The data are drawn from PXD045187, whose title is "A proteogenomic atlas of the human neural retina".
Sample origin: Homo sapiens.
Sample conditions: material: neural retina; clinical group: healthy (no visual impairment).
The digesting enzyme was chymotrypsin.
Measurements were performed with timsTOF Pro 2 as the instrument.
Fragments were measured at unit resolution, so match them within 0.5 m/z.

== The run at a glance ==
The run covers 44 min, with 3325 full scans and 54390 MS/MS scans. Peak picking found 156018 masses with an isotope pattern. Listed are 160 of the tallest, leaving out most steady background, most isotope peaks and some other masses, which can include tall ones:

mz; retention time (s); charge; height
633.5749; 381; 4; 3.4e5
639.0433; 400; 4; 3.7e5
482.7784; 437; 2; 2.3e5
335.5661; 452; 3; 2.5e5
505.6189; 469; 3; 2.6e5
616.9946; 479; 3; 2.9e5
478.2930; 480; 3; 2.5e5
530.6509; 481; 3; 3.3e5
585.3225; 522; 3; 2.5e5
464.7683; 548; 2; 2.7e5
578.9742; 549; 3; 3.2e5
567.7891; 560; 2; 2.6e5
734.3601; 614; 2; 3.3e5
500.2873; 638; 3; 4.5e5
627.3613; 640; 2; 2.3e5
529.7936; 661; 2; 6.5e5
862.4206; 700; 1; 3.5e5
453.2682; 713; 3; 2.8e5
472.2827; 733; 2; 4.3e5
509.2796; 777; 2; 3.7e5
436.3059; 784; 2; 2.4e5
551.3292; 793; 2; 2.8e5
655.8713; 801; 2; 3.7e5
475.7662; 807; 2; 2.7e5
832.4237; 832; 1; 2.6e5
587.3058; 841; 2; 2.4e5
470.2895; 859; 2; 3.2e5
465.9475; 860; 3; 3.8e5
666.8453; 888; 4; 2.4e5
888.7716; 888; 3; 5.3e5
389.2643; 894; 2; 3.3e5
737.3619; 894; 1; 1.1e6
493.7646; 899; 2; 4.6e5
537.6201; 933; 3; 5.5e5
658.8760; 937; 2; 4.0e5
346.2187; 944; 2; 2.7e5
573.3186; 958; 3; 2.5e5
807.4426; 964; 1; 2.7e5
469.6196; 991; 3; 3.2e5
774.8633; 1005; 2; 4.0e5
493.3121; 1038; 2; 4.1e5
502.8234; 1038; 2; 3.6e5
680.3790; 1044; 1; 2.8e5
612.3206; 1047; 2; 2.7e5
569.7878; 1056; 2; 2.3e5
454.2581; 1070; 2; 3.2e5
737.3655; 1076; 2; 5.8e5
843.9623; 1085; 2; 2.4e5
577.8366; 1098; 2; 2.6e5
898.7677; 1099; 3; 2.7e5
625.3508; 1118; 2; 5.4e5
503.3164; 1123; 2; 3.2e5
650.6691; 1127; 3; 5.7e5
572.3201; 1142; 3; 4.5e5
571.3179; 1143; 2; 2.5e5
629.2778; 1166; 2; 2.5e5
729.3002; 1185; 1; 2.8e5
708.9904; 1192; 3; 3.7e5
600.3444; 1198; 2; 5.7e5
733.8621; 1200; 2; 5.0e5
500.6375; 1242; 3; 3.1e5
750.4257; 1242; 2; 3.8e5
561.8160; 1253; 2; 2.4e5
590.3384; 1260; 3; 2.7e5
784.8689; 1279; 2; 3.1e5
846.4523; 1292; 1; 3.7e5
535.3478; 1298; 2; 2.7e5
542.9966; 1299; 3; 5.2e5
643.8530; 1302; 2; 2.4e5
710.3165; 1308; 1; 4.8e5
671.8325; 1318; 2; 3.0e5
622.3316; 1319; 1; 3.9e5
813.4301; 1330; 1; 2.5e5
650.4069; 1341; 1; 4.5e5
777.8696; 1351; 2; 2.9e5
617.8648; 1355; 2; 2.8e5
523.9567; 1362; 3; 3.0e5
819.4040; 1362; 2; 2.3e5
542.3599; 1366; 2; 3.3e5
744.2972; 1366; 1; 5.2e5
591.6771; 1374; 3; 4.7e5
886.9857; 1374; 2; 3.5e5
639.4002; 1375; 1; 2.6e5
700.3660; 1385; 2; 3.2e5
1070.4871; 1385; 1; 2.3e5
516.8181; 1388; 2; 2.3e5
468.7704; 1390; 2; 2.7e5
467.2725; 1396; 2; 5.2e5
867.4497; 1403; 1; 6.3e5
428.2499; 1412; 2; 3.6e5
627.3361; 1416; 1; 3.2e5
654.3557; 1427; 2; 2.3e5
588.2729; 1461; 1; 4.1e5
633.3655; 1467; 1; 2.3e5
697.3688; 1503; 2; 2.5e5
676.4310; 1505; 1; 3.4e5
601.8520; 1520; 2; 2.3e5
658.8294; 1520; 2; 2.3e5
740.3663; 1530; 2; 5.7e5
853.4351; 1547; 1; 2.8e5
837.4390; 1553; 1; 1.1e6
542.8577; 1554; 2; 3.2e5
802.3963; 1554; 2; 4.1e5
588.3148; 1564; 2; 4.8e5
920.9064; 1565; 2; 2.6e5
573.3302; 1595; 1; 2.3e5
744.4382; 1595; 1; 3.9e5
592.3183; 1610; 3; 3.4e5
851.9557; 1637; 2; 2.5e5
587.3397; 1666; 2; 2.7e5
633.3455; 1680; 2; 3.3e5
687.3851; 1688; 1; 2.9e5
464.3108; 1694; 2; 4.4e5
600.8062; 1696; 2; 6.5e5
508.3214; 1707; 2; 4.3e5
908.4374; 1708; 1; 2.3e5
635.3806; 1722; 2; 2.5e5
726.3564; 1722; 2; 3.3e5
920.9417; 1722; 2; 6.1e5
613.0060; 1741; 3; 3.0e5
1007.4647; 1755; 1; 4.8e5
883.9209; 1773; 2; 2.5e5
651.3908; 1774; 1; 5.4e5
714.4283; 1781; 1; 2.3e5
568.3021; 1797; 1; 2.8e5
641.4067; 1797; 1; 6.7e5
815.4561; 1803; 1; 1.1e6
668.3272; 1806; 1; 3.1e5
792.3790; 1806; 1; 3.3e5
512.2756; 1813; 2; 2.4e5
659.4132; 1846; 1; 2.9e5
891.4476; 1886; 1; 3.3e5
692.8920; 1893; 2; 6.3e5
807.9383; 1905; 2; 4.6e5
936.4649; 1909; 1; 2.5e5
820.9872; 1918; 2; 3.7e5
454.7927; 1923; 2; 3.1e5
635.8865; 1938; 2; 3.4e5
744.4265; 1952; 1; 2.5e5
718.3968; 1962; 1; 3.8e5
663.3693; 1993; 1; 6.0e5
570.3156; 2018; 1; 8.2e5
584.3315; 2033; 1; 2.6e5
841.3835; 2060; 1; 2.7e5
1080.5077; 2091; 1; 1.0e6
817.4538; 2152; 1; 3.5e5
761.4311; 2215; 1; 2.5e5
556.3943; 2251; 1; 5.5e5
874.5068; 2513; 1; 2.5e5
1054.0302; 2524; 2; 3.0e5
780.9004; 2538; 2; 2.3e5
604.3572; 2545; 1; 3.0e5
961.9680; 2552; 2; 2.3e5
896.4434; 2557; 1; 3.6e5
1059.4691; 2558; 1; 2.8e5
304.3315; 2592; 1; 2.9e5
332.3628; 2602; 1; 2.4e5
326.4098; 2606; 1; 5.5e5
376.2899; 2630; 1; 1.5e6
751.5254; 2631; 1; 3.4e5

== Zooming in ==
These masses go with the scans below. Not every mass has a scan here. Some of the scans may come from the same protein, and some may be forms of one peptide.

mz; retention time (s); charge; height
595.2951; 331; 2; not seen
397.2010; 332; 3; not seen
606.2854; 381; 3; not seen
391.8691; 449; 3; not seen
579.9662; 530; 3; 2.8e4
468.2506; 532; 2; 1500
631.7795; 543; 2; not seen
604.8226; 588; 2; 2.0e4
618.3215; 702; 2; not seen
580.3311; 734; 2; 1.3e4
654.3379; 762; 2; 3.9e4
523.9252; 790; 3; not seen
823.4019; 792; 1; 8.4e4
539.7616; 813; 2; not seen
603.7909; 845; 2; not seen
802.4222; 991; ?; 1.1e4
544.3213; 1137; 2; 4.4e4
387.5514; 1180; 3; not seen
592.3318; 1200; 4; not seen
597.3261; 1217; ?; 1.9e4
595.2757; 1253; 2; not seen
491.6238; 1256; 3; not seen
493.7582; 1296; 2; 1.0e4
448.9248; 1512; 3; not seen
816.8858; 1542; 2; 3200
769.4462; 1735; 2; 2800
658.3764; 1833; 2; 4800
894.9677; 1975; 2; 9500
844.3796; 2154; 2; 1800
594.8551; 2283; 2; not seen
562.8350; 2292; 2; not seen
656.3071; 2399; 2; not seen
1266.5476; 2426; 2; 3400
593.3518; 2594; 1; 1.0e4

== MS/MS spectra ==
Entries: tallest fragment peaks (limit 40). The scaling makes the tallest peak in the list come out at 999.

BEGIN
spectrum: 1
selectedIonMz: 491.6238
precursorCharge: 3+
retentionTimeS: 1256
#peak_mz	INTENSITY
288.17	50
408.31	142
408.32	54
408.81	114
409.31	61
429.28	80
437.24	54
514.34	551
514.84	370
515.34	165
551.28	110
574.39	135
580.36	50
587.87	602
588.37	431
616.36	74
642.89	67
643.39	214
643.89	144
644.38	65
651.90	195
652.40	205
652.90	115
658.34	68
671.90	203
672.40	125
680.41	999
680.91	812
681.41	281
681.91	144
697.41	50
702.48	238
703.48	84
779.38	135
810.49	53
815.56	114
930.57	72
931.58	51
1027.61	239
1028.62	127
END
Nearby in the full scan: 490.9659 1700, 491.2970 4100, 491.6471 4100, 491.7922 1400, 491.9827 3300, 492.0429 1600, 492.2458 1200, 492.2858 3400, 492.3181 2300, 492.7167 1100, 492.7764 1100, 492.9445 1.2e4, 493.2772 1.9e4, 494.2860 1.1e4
First choice: LGQFPDIKSRIAK (99%)
Protein: Myc box-dependent-interacting protein 1 (BIN1, O00499)
Ion assignments:
y5	574.39
y6	702.48
y7	815.56
y7 2+	408.31
y8	930.57
y9	1027.61
y9 2+	514.34
y10 2+	587.87
y11 2+	651.90
y12 2+	680.41
b6	658.34
y11-H2O 2+	642.89
y6 M+1	703.48
y8 M+1	931.58
y9 M+1	1028.62

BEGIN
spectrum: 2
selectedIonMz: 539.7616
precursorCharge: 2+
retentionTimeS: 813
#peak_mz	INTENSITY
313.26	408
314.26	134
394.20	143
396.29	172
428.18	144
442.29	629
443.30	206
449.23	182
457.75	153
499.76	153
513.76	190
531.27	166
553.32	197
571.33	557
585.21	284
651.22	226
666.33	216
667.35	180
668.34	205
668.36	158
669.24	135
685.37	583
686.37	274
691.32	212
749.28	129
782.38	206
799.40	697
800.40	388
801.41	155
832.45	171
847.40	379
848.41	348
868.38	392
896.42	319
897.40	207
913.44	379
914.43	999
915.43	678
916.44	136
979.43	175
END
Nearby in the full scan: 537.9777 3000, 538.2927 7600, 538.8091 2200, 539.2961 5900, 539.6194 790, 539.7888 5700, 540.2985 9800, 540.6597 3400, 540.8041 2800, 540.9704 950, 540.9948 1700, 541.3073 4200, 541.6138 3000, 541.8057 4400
First choice: KAIEENNNF (90%); or KALEENNNF (10%)
These differ only by I and L, which have the same mass.
Protein: Stathmin (STMN1, P16949) (or a close relative)
Ion assignments for the leading candidate:
y3	394.20
b3	313.26
b4	442.29
b5	571.33
b6	685.37
b7	799.40
b8	913.44
y6-NH3	749.28
b5-H2O	553.32
b6-NH3	668.34
b7-NH3	782.38
b8-NH3	896.42
b4 M+1	443.30
b6 M+1	686.37
b7 M+1	800.40
b8-NH3 M+1	897.40

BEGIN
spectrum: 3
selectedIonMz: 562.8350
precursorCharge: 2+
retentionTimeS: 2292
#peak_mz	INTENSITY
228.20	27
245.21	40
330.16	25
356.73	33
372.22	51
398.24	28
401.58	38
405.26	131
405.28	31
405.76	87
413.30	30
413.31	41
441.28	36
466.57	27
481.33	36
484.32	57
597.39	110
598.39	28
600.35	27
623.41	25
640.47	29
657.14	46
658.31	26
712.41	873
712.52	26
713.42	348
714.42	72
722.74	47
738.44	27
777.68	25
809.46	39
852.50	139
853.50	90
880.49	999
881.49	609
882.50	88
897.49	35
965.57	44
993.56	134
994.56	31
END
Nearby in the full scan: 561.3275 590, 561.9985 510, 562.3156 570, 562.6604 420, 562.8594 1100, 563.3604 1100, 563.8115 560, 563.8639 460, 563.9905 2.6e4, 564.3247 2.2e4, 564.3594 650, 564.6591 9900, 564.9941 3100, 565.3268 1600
First choice: RVDILDPALL (90%); or ARLWGAGPALL (5%)
Another sequence also explains some of the peaks.
Protein: 26S proteasome regulatory subunit 6A (PSMC3, P17980)
Ion assignments for the leading candidate:
y2	245.21
y4	413.31
b4	484.32
b5	597.39
b6	712.41
b7	809.46
b7 2+	405.26
b8	880.49
b9	993.56
y6-H2O	623.41
a2	228.20
a8	852.50
a9	965.57
b5 M+1	598.39
b8 M+1	881.49
b9 M+1	994.56

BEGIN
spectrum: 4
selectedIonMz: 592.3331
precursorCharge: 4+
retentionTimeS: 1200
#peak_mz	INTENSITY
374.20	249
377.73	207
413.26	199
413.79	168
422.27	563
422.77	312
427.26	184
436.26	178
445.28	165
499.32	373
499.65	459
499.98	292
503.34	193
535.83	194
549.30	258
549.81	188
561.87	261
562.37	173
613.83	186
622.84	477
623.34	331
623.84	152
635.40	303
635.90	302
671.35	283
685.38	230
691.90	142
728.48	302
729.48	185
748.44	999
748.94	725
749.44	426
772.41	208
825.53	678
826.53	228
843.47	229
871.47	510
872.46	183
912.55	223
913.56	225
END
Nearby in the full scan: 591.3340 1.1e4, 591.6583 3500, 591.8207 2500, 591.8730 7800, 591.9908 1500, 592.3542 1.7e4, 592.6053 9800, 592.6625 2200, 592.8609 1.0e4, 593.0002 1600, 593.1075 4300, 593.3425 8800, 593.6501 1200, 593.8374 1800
First choice: SPRSKESVPEFPLSPPKKKDL (99%)
Protein: Stathmin (STMN1, P16949)
Ion assignments:
y4	503.34
y6	728.48
y7	825.53
y7 2+	413.26
y8	912.55
y10 2+	561.87
y11 2+	635.40
y13 2+	748.44
y13 3+	499.65
b6	685.38
b7	772.41
b8	871.47
b8 2+	436.26
b10 2+	549.30
b11 2+	622.84
b12 2+	671.35
b11-H2O 2+	613.83
a8	843.47
y6 M+1	729.48
y7 M+1	826.53
b8 M+1	872.46

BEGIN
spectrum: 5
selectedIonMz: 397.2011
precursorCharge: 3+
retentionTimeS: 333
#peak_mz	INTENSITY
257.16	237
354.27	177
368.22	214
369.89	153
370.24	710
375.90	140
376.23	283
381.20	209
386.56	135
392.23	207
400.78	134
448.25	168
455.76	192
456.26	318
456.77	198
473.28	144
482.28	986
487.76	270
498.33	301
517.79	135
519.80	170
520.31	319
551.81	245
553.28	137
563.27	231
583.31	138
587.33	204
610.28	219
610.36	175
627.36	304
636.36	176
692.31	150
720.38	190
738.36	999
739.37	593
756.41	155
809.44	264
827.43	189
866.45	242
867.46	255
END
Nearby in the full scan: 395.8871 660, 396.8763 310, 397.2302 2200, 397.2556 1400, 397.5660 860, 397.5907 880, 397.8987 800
First choice: SKM[Oxidation]AEEKLTH (99%)
Protein: Stathmin (STMN1, P16949)
Ion assignments:
y2	257.16
y3	370.24
y4	498.33
y5	627.36
y6	756.41
y7	827.43
y8 2+	487.76
y9 2+	551.81
b5	563.27
b6	692.31
b9 2+	517.79
y5-NH3	610.36
y6-H2O 2+	369.89
y7-H2O	809.44

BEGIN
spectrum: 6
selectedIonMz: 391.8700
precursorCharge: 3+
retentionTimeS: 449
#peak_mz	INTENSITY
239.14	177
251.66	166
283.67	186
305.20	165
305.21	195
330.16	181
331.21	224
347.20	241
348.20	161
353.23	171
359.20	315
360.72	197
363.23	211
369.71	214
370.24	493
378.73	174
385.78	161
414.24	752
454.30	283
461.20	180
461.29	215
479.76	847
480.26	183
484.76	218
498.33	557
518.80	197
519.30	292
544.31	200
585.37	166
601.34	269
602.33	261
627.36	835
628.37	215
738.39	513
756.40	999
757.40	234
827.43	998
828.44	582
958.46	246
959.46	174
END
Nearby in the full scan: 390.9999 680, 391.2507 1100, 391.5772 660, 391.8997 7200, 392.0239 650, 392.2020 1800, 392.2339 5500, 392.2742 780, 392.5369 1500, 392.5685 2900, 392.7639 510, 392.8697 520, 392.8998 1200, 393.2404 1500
Compared with scan 5, the neutral mass is about 15.99 Da lighter. Shared peaks include that scan's y3, y4, y5, y6 and y7. Moved by the same mass, divided by the ion's charge: scan 5's y8 2+ to 479.76.
First choice: SKMAEEKLTH (99%)
Protein: Stathmin (STMN1, P16949)
Ion assignments:
y3	370.24
y4	498.33
y5	627.36
y6	756.40
y6 2+	378.73
y7	827.43
y7 2+	414.24
y8	958.46
y8 2+	479.76
b3	347.20
y2-H2O	239.14
y5-H2O 2+	305.21
y6-H2O 2+	369.71
y5 M+1	628.37
y6 M+1	757.40
y7 M+1	828.44
y8 M+1	959.46

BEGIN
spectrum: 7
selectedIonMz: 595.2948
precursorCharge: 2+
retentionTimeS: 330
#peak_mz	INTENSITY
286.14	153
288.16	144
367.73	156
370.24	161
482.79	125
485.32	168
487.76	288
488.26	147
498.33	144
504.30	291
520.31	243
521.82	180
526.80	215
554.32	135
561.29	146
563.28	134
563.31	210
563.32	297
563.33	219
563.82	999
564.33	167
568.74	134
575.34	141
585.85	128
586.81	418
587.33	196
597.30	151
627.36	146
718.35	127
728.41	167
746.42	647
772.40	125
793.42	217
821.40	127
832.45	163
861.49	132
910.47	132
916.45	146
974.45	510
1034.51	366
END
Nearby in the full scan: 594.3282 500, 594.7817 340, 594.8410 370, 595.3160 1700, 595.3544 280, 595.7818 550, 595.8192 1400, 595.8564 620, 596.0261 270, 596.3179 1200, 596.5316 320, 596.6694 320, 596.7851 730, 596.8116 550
The same neutral mass as scan 5, at another charge and at about the same time. Recurring here: that scan's b5, y3, y4, y5 and y8 2+.
First choice: SKM[Oxidation]AEEKLTH (99%)
Protein: Stathmin (STMN1, P16949)
Ion assignments:
y3	370.24
y4	498.33
y5	627.36
y8	974.45
y8 2+	487.76
b5	563.32
b9	1034.51
b8-NH3	916.45

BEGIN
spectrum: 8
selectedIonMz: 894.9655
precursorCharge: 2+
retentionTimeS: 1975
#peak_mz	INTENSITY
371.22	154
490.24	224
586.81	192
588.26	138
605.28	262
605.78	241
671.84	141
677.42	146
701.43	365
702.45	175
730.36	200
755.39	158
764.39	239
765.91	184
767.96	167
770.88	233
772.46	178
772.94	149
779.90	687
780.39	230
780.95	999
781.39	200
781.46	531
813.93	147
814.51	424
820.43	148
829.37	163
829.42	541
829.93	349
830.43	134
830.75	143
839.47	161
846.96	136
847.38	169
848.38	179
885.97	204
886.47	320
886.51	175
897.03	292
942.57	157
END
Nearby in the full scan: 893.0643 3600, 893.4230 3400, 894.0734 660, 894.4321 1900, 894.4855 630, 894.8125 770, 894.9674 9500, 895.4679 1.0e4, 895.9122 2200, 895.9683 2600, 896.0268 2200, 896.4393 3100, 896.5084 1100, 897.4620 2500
First choice: TATDTDELQLKAGDVVL (99%)
Protein: Myc box-dependent-interacting protein 1 (BIN1, O00499)
Ion assignments:
y7	701.43
y8	814.51
y9	942.57
b5	490.24
b6	605.28
b8	847.38
b15 2+	779.90
b4-H2O	371.22
b8-H2O	829.37
parent-H2O 2+	885.97
y7 M+1	702.45

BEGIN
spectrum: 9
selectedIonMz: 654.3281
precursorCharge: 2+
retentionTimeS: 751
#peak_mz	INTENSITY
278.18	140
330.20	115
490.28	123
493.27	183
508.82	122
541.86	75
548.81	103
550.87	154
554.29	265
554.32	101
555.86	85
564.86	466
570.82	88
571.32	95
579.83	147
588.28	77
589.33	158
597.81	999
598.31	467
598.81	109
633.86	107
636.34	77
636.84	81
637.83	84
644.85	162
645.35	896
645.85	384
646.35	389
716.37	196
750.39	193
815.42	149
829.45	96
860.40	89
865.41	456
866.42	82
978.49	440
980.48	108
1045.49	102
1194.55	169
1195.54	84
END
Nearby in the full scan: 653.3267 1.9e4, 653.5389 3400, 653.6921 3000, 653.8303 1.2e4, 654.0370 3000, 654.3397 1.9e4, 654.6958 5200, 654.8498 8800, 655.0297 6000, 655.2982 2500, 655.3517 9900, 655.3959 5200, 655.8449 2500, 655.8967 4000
First choice: not identified

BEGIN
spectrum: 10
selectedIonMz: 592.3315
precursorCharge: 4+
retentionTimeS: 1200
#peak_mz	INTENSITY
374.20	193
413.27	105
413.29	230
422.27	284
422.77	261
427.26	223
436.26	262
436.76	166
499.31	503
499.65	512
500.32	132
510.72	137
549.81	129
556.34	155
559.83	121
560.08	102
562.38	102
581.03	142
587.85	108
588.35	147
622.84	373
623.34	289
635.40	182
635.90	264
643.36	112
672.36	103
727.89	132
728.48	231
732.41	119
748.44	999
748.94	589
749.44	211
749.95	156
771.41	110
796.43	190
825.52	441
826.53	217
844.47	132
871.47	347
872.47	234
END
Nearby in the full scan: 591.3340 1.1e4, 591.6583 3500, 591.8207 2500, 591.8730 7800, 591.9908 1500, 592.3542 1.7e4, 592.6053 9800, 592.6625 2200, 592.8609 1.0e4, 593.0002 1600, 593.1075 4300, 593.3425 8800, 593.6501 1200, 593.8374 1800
Same precursor as scan 4 and at about the same time. The peaks in common include scan 4's b8, b8 2+, b11 2+, y6, y7, y11 2+, y13 2+ and y13 3+.
First choice: SPRSKESVPEFPLSPPKKKDL (90%)
Protein: Stathmin (STMN1, P16949)
Ion assignments:
y6	728.48
y7	825.52
y11 2+	635.40
y13 2+	748.44
y13 3+	499.65
b5	556.34
b8	871.47
b8 2+	436.26
b11 2+	622.84
b13 2+	727.89
b14 2+	771.41
y7 M+1	826.53
b8 M+1	872.47

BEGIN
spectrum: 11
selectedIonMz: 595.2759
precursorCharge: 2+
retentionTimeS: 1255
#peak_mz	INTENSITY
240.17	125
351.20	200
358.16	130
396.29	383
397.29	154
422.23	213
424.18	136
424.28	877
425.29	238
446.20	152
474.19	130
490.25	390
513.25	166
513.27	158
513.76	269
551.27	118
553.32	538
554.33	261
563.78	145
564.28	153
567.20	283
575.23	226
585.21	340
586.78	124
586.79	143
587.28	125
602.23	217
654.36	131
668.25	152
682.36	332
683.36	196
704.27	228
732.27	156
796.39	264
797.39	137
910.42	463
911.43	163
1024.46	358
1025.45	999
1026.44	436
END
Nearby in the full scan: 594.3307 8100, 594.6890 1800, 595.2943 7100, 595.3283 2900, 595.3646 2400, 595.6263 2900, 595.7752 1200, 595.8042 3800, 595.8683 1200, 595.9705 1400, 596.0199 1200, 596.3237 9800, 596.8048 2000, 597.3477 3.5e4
Against scan 2, the neutral mass is about 111.03 Da heavier. Moved by the same mass: scan 2's b3 to 424.28 (b4 here), b4 to 553.32 (b5 here), b5 to 682.36 (b6 here), b6 to 796.39 (b7 here), b7 to 910.42 (b8 here).
First choice: [Gln->pyro-Glu]-QKAIEENNNF (80%); or [Gln->pyro-Glu]-QKALEENNNF (15%)
These differ only by I and L, which have the same mass.
Protein: Stathmin (STMN1, P16949) (or a close relative)
Ion assignments for the leading candidate:
b2	240.17
b4	424.28
b5	553.32
b6	682.36
b7	796.39
b8	910.42
b9	1024.46
y4-H2O	490.25
a4	396.29
a6	654.36
b4 M+1	425.29
b5 M+1	554.33
b7 M+1	797.39
b8 M+1	911.43

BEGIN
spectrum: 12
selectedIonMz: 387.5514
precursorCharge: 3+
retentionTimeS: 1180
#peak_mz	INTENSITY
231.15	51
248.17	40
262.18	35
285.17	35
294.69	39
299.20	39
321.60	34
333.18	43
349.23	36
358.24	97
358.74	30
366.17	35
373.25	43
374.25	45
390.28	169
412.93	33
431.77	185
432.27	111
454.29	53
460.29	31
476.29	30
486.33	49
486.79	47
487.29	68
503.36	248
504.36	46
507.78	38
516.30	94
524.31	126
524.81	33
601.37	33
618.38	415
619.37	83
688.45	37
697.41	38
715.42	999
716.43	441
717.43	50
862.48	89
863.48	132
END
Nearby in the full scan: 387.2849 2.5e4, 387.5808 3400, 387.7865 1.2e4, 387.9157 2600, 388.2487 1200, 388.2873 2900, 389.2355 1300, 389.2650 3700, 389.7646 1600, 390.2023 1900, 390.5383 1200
Compared with scan 1, the neutral mass is about 312.22 Da lighter. Shifted by that mass: scan 1's y5 to 262.18 (y2 here), y6 to 390.28 (y3 here), y7 to 503.36 (y4 here), y8 to 618.38 (y5 here), y9 to 715.42 (y6 here).
First choice: LGQFPDIKSR (99%)
Protein: Myc box-dependent-interacting protein 1 (BIN1, O00499)
Ion assignments:
y2	262.18
y3	390.28
y4	503.36
y5	618.38
y6	715.42
y6 2+	358.24
y7	862.48
y7 2+	431.77
y9 2+	524.31
b3	299.20
y3-NH3	373.25
y4-NH3	486.33
y5-NH3	601.37
y6-H2O	697.41
y4 M+1	504.36
y5 M+1	619.37
y6 M+1	716.43

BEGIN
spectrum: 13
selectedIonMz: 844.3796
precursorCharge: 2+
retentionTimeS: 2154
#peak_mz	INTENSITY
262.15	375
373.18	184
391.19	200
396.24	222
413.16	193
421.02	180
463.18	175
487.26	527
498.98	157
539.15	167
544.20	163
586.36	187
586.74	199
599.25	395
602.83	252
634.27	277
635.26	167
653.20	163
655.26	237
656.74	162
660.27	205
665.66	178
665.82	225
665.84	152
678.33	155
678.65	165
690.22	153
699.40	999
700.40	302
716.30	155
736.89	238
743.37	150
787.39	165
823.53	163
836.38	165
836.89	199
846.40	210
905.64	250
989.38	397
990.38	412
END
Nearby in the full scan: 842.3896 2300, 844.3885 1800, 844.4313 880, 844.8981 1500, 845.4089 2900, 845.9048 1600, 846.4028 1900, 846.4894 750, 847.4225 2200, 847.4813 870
First choice: VIPFQNPEEQDEGW (70%)
Protein: Myc box-dependent-interacting protein 1 (BIN1, O00499), if the peptide is right
Ion assignments:
y2	262.15
y3	391.19
y5	634.27
y8	989.38
b6	699.40
y3-H2O	373.18
b6 M+1	700.40

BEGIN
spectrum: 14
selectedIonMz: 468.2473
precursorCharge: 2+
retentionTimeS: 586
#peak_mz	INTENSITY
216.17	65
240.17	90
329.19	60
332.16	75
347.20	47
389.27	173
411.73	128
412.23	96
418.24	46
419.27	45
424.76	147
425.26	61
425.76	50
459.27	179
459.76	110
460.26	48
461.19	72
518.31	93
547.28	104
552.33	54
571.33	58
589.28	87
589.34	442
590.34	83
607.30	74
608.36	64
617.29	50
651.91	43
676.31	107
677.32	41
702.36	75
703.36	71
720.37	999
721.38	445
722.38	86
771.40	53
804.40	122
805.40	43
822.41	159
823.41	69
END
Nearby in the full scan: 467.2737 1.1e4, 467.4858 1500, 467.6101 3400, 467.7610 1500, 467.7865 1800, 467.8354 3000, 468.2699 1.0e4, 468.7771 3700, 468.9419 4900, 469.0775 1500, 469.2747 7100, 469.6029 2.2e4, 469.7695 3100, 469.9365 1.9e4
Relative to scan 6, this peptide measures about 238.11 Da lighter. Recurring here: scan 6's b3. Moved by the same mass: that scan's y5 to 389.27 (y3 here), y6 to 518.31 (y4 here), y7 to 589.34 (y5 here), y8 to 720.37 (y6 here).
First choice: SKMAEEKL (99%)
Protein: Stathmin (STMN1, P16949) (or a close relative)
Ion assignments:
y3	389.27
y4	518.31
y5	589.34
y6	720.37
y7 2+	424.76
b2	216.17
b3	347.20
b4	418.24
b5	547.28
b6	676.31
b7	804.40
y5-H2O	571.33
y6-H2O	702.36
b3-H2O	329.19
parent-H2O 2+	459.27
y5 M+1	590.34
b6 M+1	677.32
y6 M+1	721.38
b7 M+1	805.40

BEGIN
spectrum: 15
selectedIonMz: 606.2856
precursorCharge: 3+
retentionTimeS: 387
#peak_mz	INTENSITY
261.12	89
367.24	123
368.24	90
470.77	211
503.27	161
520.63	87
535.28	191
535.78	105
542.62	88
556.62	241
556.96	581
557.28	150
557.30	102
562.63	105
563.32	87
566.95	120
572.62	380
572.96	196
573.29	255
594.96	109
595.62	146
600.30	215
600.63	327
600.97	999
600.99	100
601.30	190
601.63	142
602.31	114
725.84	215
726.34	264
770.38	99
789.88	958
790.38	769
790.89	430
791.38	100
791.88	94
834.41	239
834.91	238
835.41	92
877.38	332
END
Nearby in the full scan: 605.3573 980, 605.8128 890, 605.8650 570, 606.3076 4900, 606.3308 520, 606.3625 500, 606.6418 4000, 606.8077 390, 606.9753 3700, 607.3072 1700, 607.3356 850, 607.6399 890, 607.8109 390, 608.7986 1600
First choice: THKMEANKENREAQM (99%)
Protein: Stathmin (STMN1, P16949)
Ion assignments:
y7	877.38
y8 2+	503.27
y13 2+	789.88
y14 3+	572.62
b3	367.24
b8 2+	470.77
b9 2+	535.28
b13 2+	770.38
b14 2+	834.41
b14 3+	556.96
y2-NH3	261.12
y12 2+ or b12-H2O 2+	725.84
parent-H2O 3+	600.63

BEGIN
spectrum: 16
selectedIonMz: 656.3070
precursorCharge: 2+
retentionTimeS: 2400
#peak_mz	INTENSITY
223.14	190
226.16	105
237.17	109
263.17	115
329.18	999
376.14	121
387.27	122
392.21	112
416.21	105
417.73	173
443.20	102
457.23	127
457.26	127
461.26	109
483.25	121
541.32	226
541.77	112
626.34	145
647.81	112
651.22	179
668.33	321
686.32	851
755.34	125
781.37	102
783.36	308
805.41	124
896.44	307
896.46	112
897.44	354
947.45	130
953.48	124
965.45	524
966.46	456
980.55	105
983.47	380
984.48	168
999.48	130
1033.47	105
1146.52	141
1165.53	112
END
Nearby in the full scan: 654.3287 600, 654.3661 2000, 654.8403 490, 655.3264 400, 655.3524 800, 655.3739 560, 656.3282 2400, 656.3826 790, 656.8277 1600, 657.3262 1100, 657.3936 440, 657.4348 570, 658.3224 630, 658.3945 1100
First choice: [Acetyl]-AAEEKDPLSYF (99%)
Protein: UPF0690 protein C1orf52 (C1orf52, Q8N6N3)
Ion assignments:
y2	329.18
y3	416.21
y5	626.34
b4	443.20
b6	686.32
b7	783.36
b7 2+	392.21
b8	896.44
b9	983.47
b10	1146.52
y8-H2O	980.55
b6-H2O	668.33
b9-H2O	965.45
a7	755.34
b9 M+1	984.48

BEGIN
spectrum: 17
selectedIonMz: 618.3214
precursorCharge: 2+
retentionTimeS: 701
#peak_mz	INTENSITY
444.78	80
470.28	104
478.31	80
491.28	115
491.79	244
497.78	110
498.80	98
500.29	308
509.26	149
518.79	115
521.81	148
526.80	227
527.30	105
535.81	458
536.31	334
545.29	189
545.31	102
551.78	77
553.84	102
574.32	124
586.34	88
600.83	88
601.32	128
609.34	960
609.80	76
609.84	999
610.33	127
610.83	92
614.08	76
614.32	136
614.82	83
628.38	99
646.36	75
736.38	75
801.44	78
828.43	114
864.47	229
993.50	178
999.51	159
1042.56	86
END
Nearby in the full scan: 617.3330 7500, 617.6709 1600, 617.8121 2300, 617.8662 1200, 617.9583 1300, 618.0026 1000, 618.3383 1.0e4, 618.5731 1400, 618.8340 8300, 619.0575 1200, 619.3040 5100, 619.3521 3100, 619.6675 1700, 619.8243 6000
First choice: ELEKRASGQAF (99%)
Protein: Stathmin (STMN1, P16949)
Ion assignments:
y5	509.26
y7	736.38
y8	864.47
y9	993.50
y10 2+	553.84
b4	500.29
b9	999.51
b10 2+	535.81
a5	628.38
a10	1042.56
parent-H2O 2+	609.34

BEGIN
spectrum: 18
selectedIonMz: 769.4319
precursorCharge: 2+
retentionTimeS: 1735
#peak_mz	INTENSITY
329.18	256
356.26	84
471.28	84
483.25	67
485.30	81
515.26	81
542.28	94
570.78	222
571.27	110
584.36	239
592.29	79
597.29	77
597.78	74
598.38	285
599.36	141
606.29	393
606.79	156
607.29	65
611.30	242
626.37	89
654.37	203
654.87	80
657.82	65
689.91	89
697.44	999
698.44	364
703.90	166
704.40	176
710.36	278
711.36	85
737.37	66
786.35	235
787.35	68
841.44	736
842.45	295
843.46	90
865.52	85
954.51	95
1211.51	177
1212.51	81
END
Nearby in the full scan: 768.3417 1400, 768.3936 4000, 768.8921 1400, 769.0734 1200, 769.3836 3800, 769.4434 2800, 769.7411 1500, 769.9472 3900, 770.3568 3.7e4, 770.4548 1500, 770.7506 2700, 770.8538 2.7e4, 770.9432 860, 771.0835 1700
First choice: VKQDLLPADQAQVL (99%)
Protein: Protein TMED8 (TMED8, Q6PL24)
Ion assignments:
y8	841.44
y9	954.51
b3	356.26
b4	471.28
b5	584.36
b6	697.44
b8	865.52
b12 2+	654.37
b13 2+	703.90
b6 M+1	698.44
y8 M+1	842.45

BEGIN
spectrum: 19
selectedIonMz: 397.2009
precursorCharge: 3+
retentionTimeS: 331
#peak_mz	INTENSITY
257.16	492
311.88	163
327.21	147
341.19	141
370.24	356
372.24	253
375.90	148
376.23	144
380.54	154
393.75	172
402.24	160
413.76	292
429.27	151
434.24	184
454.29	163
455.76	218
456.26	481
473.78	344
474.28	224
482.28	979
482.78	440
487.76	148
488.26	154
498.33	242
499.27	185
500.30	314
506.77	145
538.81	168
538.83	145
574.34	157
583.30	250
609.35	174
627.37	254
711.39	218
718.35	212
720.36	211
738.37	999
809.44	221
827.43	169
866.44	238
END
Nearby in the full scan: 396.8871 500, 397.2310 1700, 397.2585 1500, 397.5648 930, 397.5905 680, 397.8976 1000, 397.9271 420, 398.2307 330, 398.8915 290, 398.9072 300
Same precursor as scan 5 and at about the same time. The peaks in common include scan 5's y2, y3, y4, y5, y7 and y8 2+.
First choice: SKM[Oxidation]AEEKLTH (99%)
Protein: Stathmin (STMN1, P16949)
Ion assignments:
y2	257.16
y3	370.24
y4	498.33
y5	627.37
y7	827.43
y8 2+	487.76
b4	434.24
y5-H2O	609.35
y7-H2O	809.44

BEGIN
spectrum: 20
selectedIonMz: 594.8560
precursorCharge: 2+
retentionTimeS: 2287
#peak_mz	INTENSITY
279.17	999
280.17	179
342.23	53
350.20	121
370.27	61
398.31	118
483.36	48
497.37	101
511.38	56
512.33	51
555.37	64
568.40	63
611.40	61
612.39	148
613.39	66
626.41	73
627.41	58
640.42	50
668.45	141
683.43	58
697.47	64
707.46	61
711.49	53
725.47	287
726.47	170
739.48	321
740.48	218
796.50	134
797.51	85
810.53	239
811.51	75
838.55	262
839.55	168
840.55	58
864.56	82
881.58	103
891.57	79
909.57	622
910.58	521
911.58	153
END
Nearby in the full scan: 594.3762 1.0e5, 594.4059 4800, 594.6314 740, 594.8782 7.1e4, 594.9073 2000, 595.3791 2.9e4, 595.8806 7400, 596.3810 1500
First choice: LPSTVGLAGLLF selected as M+1 (90%); or GIKVVDLLAPY selected as M+1 (5%)
Another sequence also explains some of the peaks.
Protein: Peptidase inhibitor R3HDML (R3HDML, Q9H3Y0)
Ion assignments for the leading candidate:
y2	279.17
b6	555.37
b7	668.45
b8	739.48
b9	796.50
b10	909.57
b10-H2O	891.57
a7	640.42
a8	711.49
a10	881.58
b9 M+1	797.51

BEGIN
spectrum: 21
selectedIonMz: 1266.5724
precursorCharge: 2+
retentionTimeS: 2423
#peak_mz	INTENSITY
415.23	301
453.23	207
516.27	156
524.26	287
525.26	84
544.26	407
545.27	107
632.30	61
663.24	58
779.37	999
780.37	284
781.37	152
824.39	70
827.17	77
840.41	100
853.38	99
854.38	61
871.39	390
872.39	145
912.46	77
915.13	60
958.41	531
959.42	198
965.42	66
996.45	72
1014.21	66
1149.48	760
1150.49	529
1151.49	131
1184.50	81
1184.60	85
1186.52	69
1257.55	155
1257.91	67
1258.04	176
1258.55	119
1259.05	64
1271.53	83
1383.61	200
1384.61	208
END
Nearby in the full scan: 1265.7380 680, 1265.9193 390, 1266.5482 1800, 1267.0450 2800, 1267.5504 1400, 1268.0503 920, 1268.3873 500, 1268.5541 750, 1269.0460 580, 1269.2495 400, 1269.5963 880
First choice: DLWEPTESPAGSLPSGEPSAAEGTF (90%)
Protein: Myc box-dependent-interacting protein 1 (BIN1, O00499)
Ion assignments:
y4	453.23
y5	524.26
y8	779.37
y10	965.42
y12	1149.48
b3	415.23
b4	544.26
b7	871.39
b8	958.41
b13	1383.61
b7-H2O	853.38
a4	516.27
parent-H2O 2+	1257.55
y5 M+1	525.26
b4 M+1	545.27
y8 M+1	780.37
b7 M+1	872.39
b8 M+1	959.42
y12 M+1	1150.49
b13 M+1	1384.61

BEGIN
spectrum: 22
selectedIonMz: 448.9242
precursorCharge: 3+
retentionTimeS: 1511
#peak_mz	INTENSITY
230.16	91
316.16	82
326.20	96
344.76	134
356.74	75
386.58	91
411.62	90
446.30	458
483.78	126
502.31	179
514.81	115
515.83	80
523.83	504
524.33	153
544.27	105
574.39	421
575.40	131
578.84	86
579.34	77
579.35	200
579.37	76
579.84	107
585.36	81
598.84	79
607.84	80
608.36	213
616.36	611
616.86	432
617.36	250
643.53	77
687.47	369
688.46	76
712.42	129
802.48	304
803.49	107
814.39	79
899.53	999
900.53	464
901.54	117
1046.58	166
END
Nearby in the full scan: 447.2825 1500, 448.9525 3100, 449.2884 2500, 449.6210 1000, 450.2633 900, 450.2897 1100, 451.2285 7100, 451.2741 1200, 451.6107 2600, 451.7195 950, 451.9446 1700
Compared with scan 1, this peptide measures about 128.10 Da lighter. Shifted by that mass, divided by the ion's charge: that scan's y6 to 574.39 (y5 here), y7 to 687.47 (y6 here), y8 to 802.48 (y7 here), y10 2+ to 523.83 (y9 2+ here), y12 2+ to 616.36 (y11 2+ here).
First choice: LGQFPDIKSRIA (99%)
Protein: Myc box-dependent-interacting protein 1 (BIN1, O00499)
Ion assignments:
y5	574.39
y6	687.47
y6 3+	230.16
y7	802.48
y9	1046.58
y9 2+	523.83
y11 2+	616.36
y11 3+	411.62
y9-H2O 2+	514.81
y10-H2O 2+	578.84
y4 or b4	446.30
y8 or b8	899.53
y5 M+1	575.40
y6 M+1	688.46
y7 M+1	803.49

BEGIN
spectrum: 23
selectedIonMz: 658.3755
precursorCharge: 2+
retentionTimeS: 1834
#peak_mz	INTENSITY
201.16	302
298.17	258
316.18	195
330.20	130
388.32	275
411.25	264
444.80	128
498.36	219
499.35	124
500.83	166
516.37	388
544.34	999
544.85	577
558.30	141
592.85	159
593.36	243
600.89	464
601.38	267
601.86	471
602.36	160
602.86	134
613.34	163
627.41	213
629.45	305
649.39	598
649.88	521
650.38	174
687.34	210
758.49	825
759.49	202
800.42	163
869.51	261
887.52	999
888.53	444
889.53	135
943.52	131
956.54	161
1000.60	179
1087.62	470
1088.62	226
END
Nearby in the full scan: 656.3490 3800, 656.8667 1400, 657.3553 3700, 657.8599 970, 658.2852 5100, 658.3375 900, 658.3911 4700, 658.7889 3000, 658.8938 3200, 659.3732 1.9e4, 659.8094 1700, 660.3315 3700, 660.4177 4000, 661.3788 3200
First choice: DLSLEEIQKKL (99%)
Protein: Stathmin (STMN1, P16949) (or a close relative)
Ion assignments:
y3	388.32
y4	516.37
y5	629.45
y6	758.49
y7	887.52
y8	1000.60
y8 2+	500.83
y9	1087.62
y9 2+	544.34
y10 2+	600.89
b3	316.18
b5	558.30
b6	687.34
b7	800.42
b10 2+	592.85
y4-H2O	498.36
y7-H2O	869.51
b3-H2O	298.17
b4-H2O	411.25
a2	201.16
parent-H2O 2+	649.39
y6 M+1	759.49
y7 M+1	888.53
y9 M+1	1088.62

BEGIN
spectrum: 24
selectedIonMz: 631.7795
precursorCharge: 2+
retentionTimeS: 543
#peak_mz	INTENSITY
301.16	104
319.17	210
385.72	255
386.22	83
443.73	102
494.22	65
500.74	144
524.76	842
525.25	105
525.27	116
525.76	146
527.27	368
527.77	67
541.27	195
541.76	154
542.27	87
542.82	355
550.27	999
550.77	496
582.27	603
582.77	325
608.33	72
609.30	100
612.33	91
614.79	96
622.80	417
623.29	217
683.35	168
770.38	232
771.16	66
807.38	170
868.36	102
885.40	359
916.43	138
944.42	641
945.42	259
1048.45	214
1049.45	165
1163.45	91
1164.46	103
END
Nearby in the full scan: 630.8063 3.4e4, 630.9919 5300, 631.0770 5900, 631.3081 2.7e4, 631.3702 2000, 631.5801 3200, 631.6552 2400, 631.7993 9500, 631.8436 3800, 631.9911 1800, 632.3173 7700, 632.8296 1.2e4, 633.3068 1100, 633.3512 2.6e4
First choice: VDYDSARHHY (99%)
Protein: Myc box-dependent-interacting protein 1 (BIN1, O00499)
Ion assignments:
y2	319.17
y4	612.33
y5	683.35
y6	770.38
y6 2+	385.72
y7	885.40
y8	1048.45
y8 2+	524.76
y9	1163.45
y9 2+	582.27
b7	807.38
b8	944.42
b9 2+	541.27
y2-H2O	301.16
y7-NH3	868.36
a8	916.43
parent-H2O 2+	622.80
b8 M+1	945.42
y8 M+1	1049.45

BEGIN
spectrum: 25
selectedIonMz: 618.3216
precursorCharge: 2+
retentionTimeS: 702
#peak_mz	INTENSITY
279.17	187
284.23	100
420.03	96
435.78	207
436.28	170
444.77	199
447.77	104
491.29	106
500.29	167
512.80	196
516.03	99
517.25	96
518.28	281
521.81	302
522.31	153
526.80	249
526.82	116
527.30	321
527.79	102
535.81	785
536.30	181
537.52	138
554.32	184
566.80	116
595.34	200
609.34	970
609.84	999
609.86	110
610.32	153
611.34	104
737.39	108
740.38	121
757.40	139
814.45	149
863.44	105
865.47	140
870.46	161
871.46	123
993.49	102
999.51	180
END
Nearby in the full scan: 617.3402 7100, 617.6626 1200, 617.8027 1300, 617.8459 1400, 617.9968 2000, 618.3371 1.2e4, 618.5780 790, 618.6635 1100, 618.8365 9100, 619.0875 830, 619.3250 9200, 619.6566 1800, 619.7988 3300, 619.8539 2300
Same precursor as scan 17 and at about the same time. The peaks in common include that scan's b4, b9, b10 2+ and y9.
First choice: ELEKRASGQAF (99%)
Protein: Stathmin (STMN1, P16949)
Ion assignments:
y9	993.49
b4	500.29
b7	814.45
b9	999.51
b10 2+	535.81
parent-H2O 2+	609.34

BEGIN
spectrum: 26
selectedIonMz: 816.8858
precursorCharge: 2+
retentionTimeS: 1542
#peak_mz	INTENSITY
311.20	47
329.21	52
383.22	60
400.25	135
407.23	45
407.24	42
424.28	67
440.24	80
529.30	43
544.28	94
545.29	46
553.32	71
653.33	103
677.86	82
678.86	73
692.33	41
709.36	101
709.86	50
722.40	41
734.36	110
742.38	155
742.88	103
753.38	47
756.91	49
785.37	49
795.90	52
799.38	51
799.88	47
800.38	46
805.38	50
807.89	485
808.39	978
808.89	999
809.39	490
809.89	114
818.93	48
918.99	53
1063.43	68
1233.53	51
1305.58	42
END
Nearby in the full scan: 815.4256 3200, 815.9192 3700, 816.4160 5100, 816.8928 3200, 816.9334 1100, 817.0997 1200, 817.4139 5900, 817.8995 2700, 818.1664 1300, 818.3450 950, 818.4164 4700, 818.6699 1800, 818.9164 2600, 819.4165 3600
First choice: QSIAGLEENFHKEM (99%)
Protein: Myc box-dependent-interacting protein 1 (BIN1, O00499)
Ion assignments:
y3	407.23
y4	544.28
y6	805.38
y8	1063.43
y10	1233.53
y12 2+	709.36
b3	329.21
b4	400.25
b12 2+	677.86
b13 2+	742.38
b3-H2O	311.20
b4-NH3	383.22
b5-NH3	440.24
b6-NH3	553.32
parent-H2O 2+	807.89
y4 M+1	545.29

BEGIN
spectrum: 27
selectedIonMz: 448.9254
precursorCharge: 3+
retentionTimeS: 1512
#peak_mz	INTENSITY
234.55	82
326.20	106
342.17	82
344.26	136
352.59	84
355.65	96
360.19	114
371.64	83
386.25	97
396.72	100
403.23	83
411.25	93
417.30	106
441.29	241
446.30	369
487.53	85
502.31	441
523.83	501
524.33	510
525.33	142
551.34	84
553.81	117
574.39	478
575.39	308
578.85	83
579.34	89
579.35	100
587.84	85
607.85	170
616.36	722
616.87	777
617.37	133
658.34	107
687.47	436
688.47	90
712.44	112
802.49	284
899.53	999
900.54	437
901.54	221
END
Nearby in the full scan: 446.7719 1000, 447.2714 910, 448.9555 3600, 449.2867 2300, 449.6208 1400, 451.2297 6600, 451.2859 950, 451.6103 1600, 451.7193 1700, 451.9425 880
The same precursor as scan 22 and at about the same time. Shared peaks include that scan's y5, y6, y7, y9 2+, y11 2+ and y11 3+.
First choice: LGQFPDIKSRIA (99%)
Protein: Myc box-dependent-interacting protein 1 (BIN1, O00499)
Ion assignments:
y5	574.39
y6	687.47
y6 2+	344.26
y7	802.49
y9 2+	523.83
y10 2+	587.84
y11 2+	616.36
y11 3+	411.25
b6	658.34
b7 2+	386.25
y10-H2O 2+	578.85
b8-H2O 2+ or y8-H2O 2+	441.29
y4 or b4	446.30
y8 or b8	899.53
y6 M+1	688.47

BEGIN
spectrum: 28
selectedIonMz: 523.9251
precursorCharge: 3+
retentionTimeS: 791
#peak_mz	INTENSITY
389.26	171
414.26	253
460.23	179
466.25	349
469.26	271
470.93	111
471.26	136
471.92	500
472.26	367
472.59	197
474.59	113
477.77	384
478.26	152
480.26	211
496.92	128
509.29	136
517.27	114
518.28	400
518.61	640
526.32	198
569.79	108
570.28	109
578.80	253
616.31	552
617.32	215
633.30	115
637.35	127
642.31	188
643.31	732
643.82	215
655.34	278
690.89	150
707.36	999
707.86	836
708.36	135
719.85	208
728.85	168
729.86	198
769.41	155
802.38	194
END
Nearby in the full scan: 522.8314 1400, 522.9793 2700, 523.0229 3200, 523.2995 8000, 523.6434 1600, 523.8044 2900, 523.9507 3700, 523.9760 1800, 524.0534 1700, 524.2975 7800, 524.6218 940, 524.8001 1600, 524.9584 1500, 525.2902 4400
First choice: GVKESDWNQHKEL (99%)
Protein: Myc box-dependent-interacting protein 1 (BIN1, O00499)
Ion assignments:
y3	389.26
y4	526.32
y7 2+	477.77
y9 2+	578.80
y10 2+	643.31
y11 2+	707.36
y11 3+	471.92
b4	414.26
b6	616.31
b7	802.38
b11 2+	655.34
b12 2+	719.85
y4-NH3	509.29
y5-NH3	637.35
parent-H2O 3+	518.28
b6 M+1	617.32

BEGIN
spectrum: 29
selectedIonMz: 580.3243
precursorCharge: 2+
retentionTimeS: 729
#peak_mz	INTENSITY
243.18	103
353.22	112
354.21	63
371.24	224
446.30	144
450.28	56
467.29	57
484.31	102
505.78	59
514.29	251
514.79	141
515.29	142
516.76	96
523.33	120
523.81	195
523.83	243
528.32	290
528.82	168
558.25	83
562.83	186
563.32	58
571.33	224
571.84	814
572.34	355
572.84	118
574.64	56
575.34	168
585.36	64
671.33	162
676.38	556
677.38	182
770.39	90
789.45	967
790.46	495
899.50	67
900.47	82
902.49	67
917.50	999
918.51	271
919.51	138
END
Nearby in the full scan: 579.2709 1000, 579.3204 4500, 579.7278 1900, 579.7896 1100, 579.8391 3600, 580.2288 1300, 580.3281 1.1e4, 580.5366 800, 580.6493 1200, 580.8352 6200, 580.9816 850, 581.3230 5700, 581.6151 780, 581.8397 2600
First choice: NKQLTEGTRL (99%)
Protein: Myc box-dependent-interacting protein 1 (BIN1, O00499)
Ion assignments:
y4	446.30
y5	575.34
y6	676.38
y7	789.45
y8	917.50
y9 2+	523.33
b2	243.18
b3	371.24
b4	484.31
b5	585.36
y8-H2O	899.50
y8-NH3	900.47
y8-H2O 2+	450.28
b3-H2O	353.22
b4-NH3	467.29
b9-H2O 2+	505.78
parent-H2O 2+	571.33
y6 M+1	677.38
y7 M+1	790.46
y8 M+1	918.51

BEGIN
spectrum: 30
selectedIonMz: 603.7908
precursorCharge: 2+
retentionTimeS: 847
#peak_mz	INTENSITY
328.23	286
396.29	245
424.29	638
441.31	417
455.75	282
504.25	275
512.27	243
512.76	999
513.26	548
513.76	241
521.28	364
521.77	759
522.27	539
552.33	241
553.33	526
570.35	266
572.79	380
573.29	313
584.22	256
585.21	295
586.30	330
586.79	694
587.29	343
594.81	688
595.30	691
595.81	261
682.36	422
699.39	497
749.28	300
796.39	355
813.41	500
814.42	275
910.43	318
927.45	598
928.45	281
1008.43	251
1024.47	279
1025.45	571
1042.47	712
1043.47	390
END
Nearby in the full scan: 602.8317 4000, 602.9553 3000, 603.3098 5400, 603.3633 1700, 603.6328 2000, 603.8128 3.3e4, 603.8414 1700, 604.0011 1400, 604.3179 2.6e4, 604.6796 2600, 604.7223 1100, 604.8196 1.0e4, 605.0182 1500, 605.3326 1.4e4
Against scan 2, the neutral mass is about 128.06 Da heavier. Moved by the same mass: that scan's b3 to 441.31 (b4 here), b4 to 570.35 (b5 here), b5 to 699.39 (b6 here), b6 to 813.41 (b7 here), b7 to 927.45 (b8 here).
First choice: QKAIEENNNF (90%); or QKALEENNNF (10%)
These differ only by I and L, which have the same mass.
Protein: Stathmin (STMN1, P16949) (or a close relative)
Ion assignments for the leading candidate:
b3	328.23
b4	441.31
b5	570.35
b6	699.39
b7	813.41
b8	927.45
b4-NH3	424.29
b5-H2O	552.33
b9-NH3	1024.47
parent-H2O 2+	594.81
b7 M+1	814.42
b8 M+1	928.45

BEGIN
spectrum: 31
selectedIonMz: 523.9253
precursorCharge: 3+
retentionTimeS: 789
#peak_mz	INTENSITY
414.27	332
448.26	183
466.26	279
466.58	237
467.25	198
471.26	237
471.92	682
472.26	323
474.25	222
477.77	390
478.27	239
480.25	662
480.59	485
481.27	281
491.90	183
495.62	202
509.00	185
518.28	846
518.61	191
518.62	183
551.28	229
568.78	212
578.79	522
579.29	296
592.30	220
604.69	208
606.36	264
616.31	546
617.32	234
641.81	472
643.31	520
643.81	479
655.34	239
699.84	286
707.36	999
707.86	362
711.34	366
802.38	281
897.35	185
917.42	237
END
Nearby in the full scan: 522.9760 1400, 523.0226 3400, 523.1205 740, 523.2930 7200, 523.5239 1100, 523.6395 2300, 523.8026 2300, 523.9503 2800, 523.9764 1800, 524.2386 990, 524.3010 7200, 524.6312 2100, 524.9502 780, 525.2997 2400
Same precursor as scan 28 and at about the same time. Shared peaks include that scan's b6, b7, b11 2+, y7 2+, y9 2+, y10 2+, y11 2+ and y11 3+.
First choice: GVKESDWNQHKEL (99%)
Protein: Myc box-dependent-interacting protein 1 (BIN1, O00499)
Ion assignments:
y7 2+	477.77
y9 2+	578.79
y10 2+	643.31
y11 2+	707.36
y11 3+	471.92
b4	414.27
b6	616.31
b7	802.38
b11 2+	655.34
b12 3+	480.59
parent-H2O 3+	518.28
b6 M+1	617.32

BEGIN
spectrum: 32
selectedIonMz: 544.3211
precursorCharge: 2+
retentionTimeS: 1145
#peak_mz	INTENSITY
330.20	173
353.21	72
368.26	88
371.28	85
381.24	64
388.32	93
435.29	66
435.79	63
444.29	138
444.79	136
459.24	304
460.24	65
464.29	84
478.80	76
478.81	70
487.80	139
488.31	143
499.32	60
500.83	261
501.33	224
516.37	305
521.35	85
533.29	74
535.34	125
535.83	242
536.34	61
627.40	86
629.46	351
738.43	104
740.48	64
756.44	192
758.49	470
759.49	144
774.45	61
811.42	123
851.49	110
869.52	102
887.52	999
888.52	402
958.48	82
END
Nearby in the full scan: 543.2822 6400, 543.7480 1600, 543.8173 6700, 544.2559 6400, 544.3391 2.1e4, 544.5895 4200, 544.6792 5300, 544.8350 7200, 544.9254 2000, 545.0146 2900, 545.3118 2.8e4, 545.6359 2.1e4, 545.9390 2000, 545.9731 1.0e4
Compared with scan 23, the neutral mass is about 228.11 Da lighter. Shared peaks include that scan's y3, y4, y5, y6, y7 and y8 2+. Moved by the same mass, divided by the ion's charge: scan 23's b5 to 330.20 (b3 here), b6 to 459.24 (b4 here), b10 2+ to 478.80 (b8 2+ here).
First choice: SLEEIQKKL (99%)
Protein: Stathmin (STMN1, P16949) (or a close relative)
Ion assignments:
y3	388.32
y4	516.37
y5	629.46
y6	758.49
y7	887.52
y7 2+	444.29
y8 2+	500.83
b3	330.20
b4	459.24
b8 2+	478.80
y3-NH3	371.28
y4-NH3	499.32
y6-H2O	740.48
y7-H2O	869.52
y7-H2O 2+	435.29
b7-NH3	811.42
parent-H2O 2+	535.34
b4 M+1	460.24
y6 M+1	759.49
y7 M+1	888.52

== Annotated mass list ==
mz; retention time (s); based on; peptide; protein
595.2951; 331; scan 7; SKM[Oxidation]AEEKLTH; STMN1
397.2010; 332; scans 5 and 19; SKM[Oxidation]AEEKLTH; STMN1
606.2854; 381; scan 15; THKMEANKENREAQM; STMN1
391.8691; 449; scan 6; SKMAEEKLTH; STMN1
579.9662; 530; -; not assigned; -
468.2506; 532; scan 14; SKMAEEKL; STMN1 (or a close relative)
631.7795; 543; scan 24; VDYDSARHHY; BIN1
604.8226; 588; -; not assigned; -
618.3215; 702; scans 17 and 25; ELEKRASGQAF; STMN1
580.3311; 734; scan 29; NKQLTEGTRL; BIN1
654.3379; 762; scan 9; not assigned; -
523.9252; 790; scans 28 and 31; GVKESDWNQHKEL; BIN1
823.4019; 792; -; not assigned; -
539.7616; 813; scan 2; KAIEENNNF; STMN1 (or a close relative)
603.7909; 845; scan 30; QKAIEENNNF; STMN1 (or a close relative)
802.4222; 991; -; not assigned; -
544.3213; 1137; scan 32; SLEEIQKKL; STMN1 (or a close relative)
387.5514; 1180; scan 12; LGQFPDIKSR; BIN1
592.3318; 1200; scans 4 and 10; SPRSKESVPEFPLSPPKKKDL; STMN1
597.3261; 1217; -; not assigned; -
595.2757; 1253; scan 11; [Gln->pyro-Glu]-QKAIEENNNF (I or L uncertain); STMN1 (or a close relative)
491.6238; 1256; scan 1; LGQFPDIKSRIAK; BIN1
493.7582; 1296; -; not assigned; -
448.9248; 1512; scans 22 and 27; LGQFPDIKSRIA; BIN1
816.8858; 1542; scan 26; QSIAGLEENFHKEM; BIN1
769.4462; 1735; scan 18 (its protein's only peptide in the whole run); VKQDLLPADQAQVL; TMED8 (rests on one peptide)
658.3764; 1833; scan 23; DLSLEEIQKKL; STMN1 (or a close relative)
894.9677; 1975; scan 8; TATDTDELQLKAGDVVL; BIN1
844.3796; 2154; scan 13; VIPFQNPEEQDEGW (uncertain); BIN1, if the peptide is right
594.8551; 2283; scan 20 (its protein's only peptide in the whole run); LPSTVGLAGLLF selected as M+1; R3HDML (rests on one peptide)
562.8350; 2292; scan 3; RVDILDPALL; PSMC3
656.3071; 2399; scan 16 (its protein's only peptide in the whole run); [Acetyl]-AAEEKDPLSYF; C1orf52 (rests on one peptide)
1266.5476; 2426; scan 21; DLWEPTESPAGSLPSGEPSAAEGTF; BIN1
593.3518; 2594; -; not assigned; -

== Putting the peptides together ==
- Scans 1, 8, 12, 21, 22, 24, 26, 27, 28, 29 and 31: 9 peptides of Myc box-dependent-interacting protein 1 (BIN1, O00499). These scans cover residues 52-61, 130-142, 148-157, 243-256, 418-442, 532-548 and 565-577 of its 593 residues. Scan 13 may belong here too.
- Scans 2, 4, 5, 6, 7, 10, 11, 14, 15, 17, 19, 23, 25, 30 and 32: 9 peptides of Stathmin (STMN1, P16949). These scans cover residues 10-20, 25-54 and 84-116 of its 149 residues. 5 of the peptides could also come from a close relative.